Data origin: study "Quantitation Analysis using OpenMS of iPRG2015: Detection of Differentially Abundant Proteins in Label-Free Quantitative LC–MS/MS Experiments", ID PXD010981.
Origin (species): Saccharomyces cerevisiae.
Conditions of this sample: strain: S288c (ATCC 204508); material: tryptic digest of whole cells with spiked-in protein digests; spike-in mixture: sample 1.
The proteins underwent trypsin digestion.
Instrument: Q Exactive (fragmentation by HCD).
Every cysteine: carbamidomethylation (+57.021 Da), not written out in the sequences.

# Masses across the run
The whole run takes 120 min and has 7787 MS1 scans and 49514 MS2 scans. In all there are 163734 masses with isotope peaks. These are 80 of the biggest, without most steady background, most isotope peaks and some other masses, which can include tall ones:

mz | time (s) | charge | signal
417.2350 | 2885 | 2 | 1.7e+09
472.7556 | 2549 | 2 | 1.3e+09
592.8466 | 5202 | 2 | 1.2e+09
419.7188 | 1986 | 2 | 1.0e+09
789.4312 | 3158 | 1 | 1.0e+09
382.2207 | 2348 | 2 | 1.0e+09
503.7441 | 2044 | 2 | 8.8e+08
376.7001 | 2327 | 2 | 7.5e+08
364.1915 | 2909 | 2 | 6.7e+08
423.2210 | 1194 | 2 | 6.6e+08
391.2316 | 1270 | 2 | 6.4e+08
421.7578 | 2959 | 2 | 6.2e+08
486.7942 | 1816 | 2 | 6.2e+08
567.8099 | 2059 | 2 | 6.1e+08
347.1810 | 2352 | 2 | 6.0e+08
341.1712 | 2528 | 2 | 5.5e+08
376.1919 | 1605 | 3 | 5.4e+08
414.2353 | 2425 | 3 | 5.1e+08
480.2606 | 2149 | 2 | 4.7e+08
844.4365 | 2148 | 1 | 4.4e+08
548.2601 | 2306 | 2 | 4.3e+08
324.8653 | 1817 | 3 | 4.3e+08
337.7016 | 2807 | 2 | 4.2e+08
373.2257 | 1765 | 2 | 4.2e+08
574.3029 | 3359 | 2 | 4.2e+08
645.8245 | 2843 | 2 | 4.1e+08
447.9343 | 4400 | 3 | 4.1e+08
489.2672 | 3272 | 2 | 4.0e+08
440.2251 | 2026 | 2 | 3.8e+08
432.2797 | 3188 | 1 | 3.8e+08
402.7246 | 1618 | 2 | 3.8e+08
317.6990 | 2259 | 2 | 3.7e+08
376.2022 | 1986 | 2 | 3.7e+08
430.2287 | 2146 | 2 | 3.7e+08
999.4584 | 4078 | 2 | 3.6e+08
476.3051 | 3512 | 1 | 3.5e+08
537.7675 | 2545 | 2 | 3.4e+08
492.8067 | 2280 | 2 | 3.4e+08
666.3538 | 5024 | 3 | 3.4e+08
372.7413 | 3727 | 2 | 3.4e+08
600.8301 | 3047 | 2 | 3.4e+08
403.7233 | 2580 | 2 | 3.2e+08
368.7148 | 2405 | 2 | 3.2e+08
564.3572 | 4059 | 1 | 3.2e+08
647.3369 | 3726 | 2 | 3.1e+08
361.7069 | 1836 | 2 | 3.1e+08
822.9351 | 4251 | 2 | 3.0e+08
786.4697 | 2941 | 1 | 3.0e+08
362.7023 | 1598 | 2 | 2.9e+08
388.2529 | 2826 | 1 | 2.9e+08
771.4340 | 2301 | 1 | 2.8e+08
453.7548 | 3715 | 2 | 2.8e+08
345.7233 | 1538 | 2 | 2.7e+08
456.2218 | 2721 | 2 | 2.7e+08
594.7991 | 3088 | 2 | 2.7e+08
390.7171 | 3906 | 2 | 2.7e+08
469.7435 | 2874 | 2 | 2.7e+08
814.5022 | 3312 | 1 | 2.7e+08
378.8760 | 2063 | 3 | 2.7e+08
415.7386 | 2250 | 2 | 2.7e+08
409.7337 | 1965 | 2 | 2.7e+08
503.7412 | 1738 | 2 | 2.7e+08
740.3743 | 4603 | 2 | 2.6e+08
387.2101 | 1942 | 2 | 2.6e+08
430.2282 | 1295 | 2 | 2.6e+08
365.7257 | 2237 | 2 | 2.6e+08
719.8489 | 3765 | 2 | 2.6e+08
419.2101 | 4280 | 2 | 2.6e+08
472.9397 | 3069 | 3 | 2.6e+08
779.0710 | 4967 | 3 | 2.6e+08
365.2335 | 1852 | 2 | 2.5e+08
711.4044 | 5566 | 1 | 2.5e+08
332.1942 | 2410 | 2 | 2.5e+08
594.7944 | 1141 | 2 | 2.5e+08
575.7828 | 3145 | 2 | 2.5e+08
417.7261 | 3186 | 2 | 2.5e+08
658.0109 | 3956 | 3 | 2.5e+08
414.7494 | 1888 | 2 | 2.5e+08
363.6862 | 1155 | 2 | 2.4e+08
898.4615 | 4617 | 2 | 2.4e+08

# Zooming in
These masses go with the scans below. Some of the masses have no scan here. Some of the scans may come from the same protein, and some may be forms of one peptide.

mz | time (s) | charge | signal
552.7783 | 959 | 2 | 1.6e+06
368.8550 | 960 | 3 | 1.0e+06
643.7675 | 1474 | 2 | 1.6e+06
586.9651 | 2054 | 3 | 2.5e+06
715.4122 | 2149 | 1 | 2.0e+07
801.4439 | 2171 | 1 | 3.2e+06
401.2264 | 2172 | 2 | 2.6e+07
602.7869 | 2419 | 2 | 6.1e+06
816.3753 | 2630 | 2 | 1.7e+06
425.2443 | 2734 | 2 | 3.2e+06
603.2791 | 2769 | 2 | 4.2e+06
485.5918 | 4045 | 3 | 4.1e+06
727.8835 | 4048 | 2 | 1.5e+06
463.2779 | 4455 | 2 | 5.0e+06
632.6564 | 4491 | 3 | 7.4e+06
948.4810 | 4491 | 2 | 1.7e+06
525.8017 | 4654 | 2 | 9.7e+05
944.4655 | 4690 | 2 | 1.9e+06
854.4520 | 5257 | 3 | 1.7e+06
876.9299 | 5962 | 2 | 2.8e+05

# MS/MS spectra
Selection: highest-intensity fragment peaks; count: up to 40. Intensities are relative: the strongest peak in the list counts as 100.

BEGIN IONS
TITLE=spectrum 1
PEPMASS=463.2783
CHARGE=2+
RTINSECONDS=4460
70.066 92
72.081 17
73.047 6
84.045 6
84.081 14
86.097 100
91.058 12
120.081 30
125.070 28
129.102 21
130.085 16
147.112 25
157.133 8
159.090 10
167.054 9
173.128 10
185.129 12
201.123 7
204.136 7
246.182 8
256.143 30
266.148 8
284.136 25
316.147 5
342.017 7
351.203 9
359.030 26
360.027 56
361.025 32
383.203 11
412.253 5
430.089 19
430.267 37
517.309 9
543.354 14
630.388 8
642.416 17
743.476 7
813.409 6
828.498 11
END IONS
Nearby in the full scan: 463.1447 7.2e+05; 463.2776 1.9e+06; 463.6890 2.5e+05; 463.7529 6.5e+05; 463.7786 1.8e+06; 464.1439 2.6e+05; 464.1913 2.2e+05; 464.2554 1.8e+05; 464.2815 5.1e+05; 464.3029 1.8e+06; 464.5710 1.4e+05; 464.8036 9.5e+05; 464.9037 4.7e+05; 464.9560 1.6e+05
Proposed sequence: PWVLPSVK
Conf.: high, 99%
Peak labels: imm. P 70.066; imm. V 72.081; imm. K-NH3 84.081; imm. L/I 86.097; y1-H2O 129.102; y1-NH3 130.085; y1 147.112; imm. W 159.090; y2 246.182; a2 256.143; b2 284.136; b3 383.203; y4-H2O 412.253; y4 430.267; y5 543.354; y6 642.416; y7 828.498

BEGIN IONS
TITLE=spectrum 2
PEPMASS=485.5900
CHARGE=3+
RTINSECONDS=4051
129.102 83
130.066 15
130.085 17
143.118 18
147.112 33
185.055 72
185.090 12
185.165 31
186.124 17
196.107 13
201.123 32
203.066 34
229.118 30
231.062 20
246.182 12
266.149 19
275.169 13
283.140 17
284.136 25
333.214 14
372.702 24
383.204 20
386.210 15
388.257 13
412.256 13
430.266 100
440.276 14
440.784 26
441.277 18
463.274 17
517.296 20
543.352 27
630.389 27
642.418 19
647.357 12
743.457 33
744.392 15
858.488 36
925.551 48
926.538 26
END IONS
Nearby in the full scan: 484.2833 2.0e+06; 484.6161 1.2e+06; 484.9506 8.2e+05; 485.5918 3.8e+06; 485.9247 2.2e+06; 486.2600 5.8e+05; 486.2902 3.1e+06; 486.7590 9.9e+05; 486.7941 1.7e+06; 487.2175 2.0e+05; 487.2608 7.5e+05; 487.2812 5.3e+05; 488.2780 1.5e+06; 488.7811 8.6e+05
Relative to scan 1, this peptide measures about 529.21 Da heavier. The peaks in common include that scan's y1, y2, y4, y5 and y6.
Proposed sequence: DDNGKPWVLPSVK
Conf.: high, 99%
Peak labels: y1-H2O 129.102; y1-NH3 130.085; y1 147.112; a2 203.066; b2 231.062; y2 246.182; y3 333.214; y4-H2O 412.256; y4 430.266; y8^2+ 463.274; y5 543.352; y6 642.418; y8 925.551

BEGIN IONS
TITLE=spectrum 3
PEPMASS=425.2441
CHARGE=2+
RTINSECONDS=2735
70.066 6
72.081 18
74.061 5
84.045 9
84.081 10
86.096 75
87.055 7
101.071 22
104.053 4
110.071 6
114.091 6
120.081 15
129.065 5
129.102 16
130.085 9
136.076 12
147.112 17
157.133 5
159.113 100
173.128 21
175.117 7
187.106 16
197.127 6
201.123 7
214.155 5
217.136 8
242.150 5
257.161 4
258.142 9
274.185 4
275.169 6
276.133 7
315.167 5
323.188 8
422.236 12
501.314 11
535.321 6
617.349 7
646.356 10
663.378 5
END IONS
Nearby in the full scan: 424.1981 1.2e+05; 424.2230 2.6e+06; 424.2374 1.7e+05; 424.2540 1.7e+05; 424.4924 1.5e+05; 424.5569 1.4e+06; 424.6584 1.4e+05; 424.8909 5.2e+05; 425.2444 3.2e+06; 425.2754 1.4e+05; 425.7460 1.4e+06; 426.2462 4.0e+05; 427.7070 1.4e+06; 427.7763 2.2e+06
Proposed sequence: SVQIFQK
Conf.: high, 99%
Peak labels: imm. V 72.081; imm. Q-NH3 84.045; imm. K-NH3 84.081; imm. L/I 86.096; imm. Q 101.071; imm. F 120.081; y1-H2O 129.102; y1-NH3 130.085; y1 147.112; a2 159.113; b2 187.106; internal QI-CO 214.155; internal QI 242.150; y2-H2O 257.161; y2-NH3 258.142; y2 275.169; internal FQ 276.133; b3 315.167; y3 422.236; y4 535.321; y5-NH3 646.356; y5 663.378

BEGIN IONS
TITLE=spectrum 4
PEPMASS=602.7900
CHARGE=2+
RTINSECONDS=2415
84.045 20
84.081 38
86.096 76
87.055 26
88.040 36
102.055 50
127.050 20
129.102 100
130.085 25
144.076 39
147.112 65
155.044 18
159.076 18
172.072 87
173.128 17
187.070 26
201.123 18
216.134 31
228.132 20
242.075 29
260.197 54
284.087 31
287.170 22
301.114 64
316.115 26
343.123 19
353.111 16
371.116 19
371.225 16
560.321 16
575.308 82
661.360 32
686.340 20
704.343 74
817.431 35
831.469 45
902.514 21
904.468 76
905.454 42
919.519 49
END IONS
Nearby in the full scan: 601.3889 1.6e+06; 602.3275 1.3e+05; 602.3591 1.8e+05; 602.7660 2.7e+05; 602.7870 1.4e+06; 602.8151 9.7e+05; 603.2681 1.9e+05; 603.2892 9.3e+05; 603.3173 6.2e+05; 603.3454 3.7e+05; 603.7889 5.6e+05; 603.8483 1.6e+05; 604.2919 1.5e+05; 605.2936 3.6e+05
Proposed sequence: NGESLEGEEIK
Conf.: fairly high, 90%
Peak labels: imm. E-H2O 84.045; imm. K-NH3 84.081; imm. L/I 86.096; a1 87.055; imm. E 102.055; y1-H2O 129.102; y1-NH3 130.085; a2 144.076; y1 147.112; b2-NH3 155.044; internal GE-CO 159.076; b2 172.072; internal SL-CO 173.128; internal GE 187.070; internal SL 201.123; y2 260.197; b3-NH3 284.087; b3 301.114; internal EGE 316.115; b4-NH3 371.116; y3-H2O 371.225; y5 575.308; y6-H2O 686.340; y6 704.343; y7 817.431; y8 904.468

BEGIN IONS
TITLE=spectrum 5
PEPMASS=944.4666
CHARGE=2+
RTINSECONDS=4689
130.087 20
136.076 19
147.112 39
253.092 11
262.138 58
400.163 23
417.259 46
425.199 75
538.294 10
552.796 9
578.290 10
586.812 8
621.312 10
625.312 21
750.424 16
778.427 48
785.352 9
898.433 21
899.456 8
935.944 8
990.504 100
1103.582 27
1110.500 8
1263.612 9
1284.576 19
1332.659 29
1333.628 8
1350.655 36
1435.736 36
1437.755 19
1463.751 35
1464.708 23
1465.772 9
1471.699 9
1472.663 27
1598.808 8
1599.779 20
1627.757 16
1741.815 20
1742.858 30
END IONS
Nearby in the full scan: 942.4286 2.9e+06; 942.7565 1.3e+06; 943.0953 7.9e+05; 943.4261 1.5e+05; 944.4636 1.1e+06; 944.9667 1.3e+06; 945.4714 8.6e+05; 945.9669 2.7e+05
Proposed sequence: FLRPTYPDLCSIYDK
Conf.: high, 99%
Peak labels: y1-NH3 130.087; imm. Y 136.076; y1 147.112; y2 262.138; b3 417.259; y3 425.199; y4 538.294; y5 625.312; a6 750.424; b6 778.427; y6 785.352; y7 898.433; prec-NH3^2+ 935.944; b8 990.504; b9 1103.582; y9 1110.500; b10 1263.612; b11-H2O 1332.659; b11-NH3 1333.628; b11 1350.655; a12 1435.736; b12 1463.751; y12 1471.699; y13 1627.757; b14 1741.815

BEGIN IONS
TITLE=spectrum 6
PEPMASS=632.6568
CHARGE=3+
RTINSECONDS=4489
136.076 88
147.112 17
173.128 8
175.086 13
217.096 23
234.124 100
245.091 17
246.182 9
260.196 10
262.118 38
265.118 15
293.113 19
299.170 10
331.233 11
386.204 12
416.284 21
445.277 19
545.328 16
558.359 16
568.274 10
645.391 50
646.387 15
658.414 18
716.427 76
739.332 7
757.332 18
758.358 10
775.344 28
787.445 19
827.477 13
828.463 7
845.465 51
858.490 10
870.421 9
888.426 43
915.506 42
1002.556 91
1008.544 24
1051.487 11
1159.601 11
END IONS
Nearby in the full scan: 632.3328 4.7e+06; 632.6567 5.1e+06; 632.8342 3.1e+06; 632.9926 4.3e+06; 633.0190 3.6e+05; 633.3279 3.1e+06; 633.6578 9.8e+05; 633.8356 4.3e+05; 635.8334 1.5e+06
Proposed sequence: LKEDDSSLYEASLNALK
Conf.: high, 99%
Peak labels: imm. Y 136.076; y1 147.112; y2 260.196; internal YE-CO 265.118; internal YE 293.113; internal LNA 299.170; y3 331.233; internal ASLN 386.204; y4 445.277; y5 558.359; y6 645.391; y7 716.427; b7-H2O 757.332; b7 775.344; y8 845.465; b8-H2O 870.421; b8 888.426; b9 1051.487
Probably mixed in: NFSGAEIEGLVK/2 at m/z 632.33, with y2 246.182; b2 262.118; y4 416.284; y5 545.328; y6 658.414; y8 858.490; y9 915.506

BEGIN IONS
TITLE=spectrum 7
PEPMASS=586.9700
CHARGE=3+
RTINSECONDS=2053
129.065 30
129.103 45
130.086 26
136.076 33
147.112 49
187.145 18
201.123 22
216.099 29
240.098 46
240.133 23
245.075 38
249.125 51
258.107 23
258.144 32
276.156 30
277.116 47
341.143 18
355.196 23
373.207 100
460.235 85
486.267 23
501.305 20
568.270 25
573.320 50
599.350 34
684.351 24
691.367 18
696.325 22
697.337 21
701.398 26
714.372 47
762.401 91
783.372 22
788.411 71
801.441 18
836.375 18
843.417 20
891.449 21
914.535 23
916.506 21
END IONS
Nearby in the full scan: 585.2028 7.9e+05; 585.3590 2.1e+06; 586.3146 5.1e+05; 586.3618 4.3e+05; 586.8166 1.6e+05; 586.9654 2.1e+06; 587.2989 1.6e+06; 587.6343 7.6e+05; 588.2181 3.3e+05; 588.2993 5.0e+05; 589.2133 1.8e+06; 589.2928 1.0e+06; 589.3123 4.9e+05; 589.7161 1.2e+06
Proposed sequence: KQQTIDEQSQISPEK
Conf.: fairly high, 90%
Peak labels: y1-H2O 129.103; y1-NH3 130.086; y1 147.112; internal IS 201.123; internal QS 216.099; internal EQ-H2O 240.098; b2-NH3 240.133; internal DE 245.075; internal EQ 258.107; y2-H2O 258.144; y2 276.156; y3-H2O 355.196; y3 373.207; y4 460.235; b4 486.267; y5 573.320; b5 599.350; y6-NH3 684.351; b6 714.372; y7 788.411; b7 843.417

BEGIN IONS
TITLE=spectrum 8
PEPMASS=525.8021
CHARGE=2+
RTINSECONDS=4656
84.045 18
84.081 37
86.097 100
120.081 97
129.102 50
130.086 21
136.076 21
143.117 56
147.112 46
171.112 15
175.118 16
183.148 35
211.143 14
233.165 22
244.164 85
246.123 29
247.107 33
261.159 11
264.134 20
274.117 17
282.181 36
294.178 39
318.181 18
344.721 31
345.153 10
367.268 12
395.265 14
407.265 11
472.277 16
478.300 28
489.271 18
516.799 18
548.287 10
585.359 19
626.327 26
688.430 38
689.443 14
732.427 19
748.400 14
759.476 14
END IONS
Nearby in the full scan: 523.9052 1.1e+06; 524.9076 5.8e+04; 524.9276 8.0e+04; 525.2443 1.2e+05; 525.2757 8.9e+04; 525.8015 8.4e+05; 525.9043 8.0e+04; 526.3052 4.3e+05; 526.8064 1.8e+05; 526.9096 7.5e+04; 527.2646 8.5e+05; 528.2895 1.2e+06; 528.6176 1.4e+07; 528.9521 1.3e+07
Proposed sequence: QYAPIAIFK
Conf.: high, 99%
Peak labels: imm. Q-NH3 84.045; imm. K-NH3 84.081; imm. L/I 86.097; imm. F 120.081; y1-H2O 129.102; y1-NH3 130.086; imm. Y 136.076; y1 147.112; internal PI-CO 183.148; internal PI 211.143; internal IF-CO 233.165; internal IF 261.159; a2 264.134; b2-H2O 274.117; internal API 282.181; y2 294.178; y6^2+ 344.721; b3-H2O 345.153; internal PIAI 395.265; y3 407.265; y4 478.300; prec-H2O^2+ 516.799; b6-H2O 626.327; y6 688.430; y7 759.476

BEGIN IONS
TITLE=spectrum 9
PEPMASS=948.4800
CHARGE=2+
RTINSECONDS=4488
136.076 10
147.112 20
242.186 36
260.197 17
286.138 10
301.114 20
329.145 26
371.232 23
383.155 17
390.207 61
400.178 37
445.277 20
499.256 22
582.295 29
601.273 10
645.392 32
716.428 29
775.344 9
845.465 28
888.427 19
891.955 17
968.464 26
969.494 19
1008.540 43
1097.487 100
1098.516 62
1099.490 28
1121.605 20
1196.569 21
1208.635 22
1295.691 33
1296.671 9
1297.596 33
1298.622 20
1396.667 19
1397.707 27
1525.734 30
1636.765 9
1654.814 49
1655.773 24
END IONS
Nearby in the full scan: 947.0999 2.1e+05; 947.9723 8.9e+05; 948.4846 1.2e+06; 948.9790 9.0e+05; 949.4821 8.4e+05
Same neutral mass as scan 6, at another charge and at about the same time. Shared peaks include that scan's b7, b8, y1, y2, y4, y6, y7 and y8.
Proposed sequence: LKEDDSSLYEASLNALK
Conf.: high, 99%
Peak labels: imm. Y 136.076; y1 147.112; b2 242.186; y2 260.197; b3 371.232; y4 445.277; b5 601.273; y6 645.392; y7 716.428; b7 775.344; y8 845.465; b8 888.427; y9 1008.540; y10 1121.605; y11 1208.635; y12 1295.691; y14 1525.734; b15 1636.765

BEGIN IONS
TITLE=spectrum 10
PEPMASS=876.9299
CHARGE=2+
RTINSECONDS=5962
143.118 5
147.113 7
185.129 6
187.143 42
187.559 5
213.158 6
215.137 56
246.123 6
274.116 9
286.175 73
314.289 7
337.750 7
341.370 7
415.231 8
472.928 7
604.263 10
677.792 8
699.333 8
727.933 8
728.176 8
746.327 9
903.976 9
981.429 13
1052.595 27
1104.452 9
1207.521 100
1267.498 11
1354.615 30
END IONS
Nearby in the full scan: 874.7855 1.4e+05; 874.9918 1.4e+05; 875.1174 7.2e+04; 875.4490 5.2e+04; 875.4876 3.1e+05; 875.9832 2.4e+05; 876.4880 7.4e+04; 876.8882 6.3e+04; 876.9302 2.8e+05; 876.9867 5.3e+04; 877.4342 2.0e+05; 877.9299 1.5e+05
Proposed sequence: TLALFPEDQWEEFK
Conf.: fairly high, 90%
Peak labels: y1 147.113; internal LA 185.129; a2 187.143; b2 215.137; b3 286.175; y9^2+ 604.263; y10^2+ 677.792; y7 981.429; y9 1207.521

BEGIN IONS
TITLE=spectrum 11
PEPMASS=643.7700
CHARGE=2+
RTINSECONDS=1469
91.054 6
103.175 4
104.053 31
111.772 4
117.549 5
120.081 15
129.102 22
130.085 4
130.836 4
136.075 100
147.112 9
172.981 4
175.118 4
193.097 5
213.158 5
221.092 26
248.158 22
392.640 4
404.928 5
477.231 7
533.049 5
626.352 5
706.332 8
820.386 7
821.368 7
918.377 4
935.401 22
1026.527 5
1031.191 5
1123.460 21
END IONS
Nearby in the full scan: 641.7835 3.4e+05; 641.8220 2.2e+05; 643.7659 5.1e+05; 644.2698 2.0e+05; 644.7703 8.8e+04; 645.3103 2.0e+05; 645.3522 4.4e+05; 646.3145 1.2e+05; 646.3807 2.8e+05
Proposed sequence: YGMDNTQNDTK
Conf.: high, 99%
Peak labels: imm. M 104.053; y1-H2O 129.102; y1-NH3 130.085; imm. Y 136.075; y1 147.112; a2 193.097; b2 221.092; y2 248.158; y4 477.231; y6 706.332; y7 820.386; y8-NH3 918.377; y8 935.401; y10 1123.460

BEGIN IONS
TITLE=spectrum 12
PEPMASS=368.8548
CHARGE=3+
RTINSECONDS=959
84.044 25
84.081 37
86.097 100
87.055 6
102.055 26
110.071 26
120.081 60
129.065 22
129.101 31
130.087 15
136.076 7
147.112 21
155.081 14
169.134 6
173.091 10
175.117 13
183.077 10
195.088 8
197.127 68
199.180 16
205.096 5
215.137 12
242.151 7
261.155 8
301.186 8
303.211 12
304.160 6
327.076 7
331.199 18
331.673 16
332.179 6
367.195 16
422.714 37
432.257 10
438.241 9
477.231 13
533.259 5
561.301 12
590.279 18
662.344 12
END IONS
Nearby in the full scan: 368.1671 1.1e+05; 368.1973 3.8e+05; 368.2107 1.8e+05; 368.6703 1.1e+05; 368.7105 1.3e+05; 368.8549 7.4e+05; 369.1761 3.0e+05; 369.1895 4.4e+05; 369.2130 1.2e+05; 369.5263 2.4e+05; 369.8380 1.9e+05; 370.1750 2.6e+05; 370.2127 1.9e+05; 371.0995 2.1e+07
Proposed sequence: EIEATEERK
Conf.: high, 99%
Peak labels: imm. E-H2O 84.044; imm. K-NH3 84.081; imm. L/I 86.097; a1 102.055; y1-H2O 129.101; y1-NH3 130.087; y1 147.112; a2 215.137; y2 303.211; y5^2+ 331.673; y6^2+ 367.195; y7-H2O^2+ 422.714; y3 432.257; y4 561.301; y5 662.344

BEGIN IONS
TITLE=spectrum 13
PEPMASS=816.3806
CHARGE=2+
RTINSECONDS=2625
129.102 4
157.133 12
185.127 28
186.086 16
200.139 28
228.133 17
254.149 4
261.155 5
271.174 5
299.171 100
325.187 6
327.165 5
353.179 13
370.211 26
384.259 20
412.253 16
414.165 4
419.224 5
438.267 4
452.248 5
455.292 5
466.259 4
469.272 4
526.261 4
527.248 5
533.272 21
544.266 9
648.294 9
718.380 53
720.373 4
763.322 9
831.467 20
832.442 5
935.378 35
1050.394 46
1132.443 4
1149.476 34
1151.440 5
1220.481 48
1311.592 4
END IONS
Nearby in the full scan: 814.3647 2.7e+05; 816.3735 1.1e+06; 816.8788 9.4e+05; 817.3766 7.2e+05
Proposed sequence: IANIAVDGDDDNGTNK
Conf.: high, 99%
Peak labels: y1-H2O 129.102; a2 157.133; b2 185.127; internal AN 186.086; internal NI-CO 200.139; internal NI 228.133; y2 261.155; a3 271.174; b3 299.171; a4 384.259; b4 412.253; y4 419.224; b5-NH3 466.259; y5 533.272; y6 648.294; y7 763.322; y9 935.378; y10 1050.394; y11-NH3 1132.443; y11 1149.476; y12 1220.481

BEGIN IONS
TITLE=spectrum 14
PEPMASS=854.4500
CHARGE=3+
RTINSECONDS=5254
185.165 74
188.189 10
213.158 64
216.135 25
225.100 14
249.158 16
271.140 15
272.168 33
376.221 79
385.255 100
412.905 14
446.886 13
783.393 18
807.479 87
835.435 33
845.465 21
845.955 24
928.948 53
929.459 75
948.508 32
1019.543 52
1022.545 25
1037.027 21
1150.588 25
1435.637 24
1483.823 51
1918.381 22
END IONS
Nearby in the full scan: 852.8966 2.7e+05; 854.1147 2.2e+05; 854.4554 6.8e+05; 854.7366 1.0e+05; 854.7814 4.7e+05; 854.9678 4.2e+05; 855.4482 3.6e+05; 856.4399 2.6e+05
Proposed sequence: LVYLSKPTWANHMAIFENQGLK picked at isotope +1
Conf.: fairly high, 85%
Peak labels: a2 185.165; b2 213.158; internal SK 216.135; b3 376.221; y20^3+ 783.393; y7 835.435; y16^2+ 928.948; y8 948.508; y9 1019.543; y10 1150.588

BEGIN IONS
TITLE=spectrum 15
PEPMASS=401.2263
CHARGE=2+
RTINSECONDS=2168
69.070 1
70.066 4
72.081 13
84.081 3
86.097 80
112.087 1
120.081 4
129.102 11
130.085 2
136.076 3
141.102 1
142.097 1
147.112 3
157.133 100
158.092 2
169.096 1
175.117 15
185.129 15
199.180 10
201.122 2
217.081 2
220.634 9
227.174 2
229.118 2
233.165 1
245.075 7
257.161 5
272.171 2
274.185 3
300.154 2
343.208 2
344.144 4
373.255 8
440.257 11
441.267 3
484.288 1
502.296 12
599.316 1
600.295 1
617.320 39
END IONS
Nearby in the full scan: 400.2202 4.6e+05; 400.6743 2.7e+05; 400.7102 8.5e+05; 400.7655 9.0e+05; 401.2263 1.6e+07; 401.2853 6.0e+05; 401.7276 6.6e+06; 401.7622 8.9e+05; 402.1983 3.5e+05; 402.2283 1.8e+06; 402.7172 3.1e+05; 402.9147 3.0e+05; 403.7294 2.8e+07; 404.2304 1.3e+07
Proposed sequence: AIDEVVR
Conf.: high, 99%
Peak labels: imm. V 72.081; imm. L/I 86.097; imm. R-NH3 112.087; a2 157.133; y1-NH3 158.092; y1 175.117; b2 185.129; internal ID-CO 201.122; internal DE-CO 217.081; internal ID 229.118; internal DE 245.075; y2-NH3 257.161; y2 274.185; b3 300.154; internal DEV 344.144; y3 373.255; y4-H2O 484.288; y4 502.296; y5-H2O 599.316; y5-NH3 600.295; y5 617.320

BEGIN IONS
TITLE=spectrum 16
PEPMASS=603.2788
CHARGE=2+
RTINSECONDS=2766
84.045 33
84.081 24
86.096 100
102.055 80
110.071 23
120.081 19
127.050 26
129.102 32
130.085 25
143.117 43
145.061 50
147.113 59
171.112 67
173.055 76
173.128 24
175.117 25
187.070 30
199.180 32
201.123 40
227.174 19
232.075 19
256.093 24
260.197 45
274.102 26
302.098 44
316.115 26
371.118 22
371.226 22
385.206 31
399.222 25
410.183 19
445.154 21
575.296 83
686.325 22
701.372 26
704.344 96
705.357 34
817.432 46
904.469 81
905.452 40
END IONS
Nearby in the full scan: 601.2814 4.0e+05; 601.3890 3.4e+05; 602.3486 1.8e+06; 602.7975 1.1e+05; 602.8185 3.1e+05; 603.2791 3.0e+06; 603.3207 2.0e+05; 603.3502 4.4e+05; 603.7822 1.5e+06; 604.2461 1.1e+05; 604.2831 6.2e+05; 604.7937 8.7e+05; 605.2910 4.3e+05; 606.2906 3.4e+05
Compared with scan 4, the neutral mass is about 0.98 Da heavier. The peaks in common include that scan's y1, y2, y5, y6, y7 and y8. Shifted by that mass: that scan's b2 to 173.055, b3 to 302.098.
Proposed sequence: N(+0.98)GESLEGEEIK
Conf.: high, 98%
Peak labels: imm. E-H2O 84.045; imm. K-NH3 84.081; imm. L/I 86.096; imm. E 102.055; y1-H2O 129.102; y1-NH3 130.085; a2 145.061; y1 147.113; b2 173.055; internal SL-CO 173.128; internal GE 187.070; internal SL 201.123; y2 260.197; a3 274.102; b3 302.098; internal EGE 316.115; b4-H2O 371.118; y3-H2O 371.226; internal EGEE 445.154; y5 575.296; y6-H2O 686.325; y6 704.344; y7 817.432; y8 904.469

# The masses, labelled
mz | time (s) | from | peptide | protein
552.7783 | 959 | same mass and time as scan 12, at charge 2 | EIEATEERK | RET2
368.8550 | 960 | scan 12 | EIEATEERK | RET2
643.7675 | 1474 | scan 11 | YGMDNTQNDTK | SST2
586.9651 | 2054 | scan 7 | KQQTIDEQSQISPEK | RPN1
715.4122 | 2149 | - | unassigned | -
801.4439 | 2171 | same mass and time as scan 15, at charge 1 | AIDEVVR | AAT2
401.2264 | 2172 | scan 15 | AIDEVVR | AAT2
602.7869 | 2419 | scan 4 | NGESLEGEEIK | RPN1
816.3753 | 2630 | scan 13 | IANIAVDGDDDNGTNK | VPS74
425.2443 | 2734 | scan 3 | SVQIFQK | VAN1
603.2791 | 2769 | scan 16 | N(+0.98)GESLEGEEIK | RPN1
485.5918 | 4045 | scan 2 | DDNGKPWVLPSVK | AAT2
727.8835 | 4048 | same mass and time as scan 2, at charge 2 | DDNGKPWVLPSVK | AAT2
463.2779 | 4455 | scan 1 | PWVLPSVK | AAT2
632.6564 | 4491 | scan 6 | LKEDDSSLYEASLNALK | RPN1
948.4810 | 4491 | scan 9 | LKEDDSSLYEASLNALK | RPN1
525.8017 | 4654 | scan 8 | QYAPIAIFK | SET2
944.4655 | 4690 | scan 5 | FLRPTYPDLCSIYDK | RPN1
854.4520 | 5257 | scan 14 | LVYLSKPTWANHMAIFENQGLK picked at isotope +1 | AAT2
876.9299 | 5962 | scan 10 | TLALFPEDQWEEFK | NCL1

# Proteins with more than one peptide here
- Scans 1, 2, 14 and 15: 4 peptides of Aspartate aminotransferase, cytoplasmic (AAT2, P23542). These scans cover residues 42-54, 127-148 and 404-410 of its 418 residues.
- Scans 4, 5, 6, 7, 9 and 16: 4 peptides of 26S proteasome regulatory subunit RPN1 (RPN1, P38764). These scans cover residues 8-22, 56-72, 91-105 and 692-702 of its 993 residues.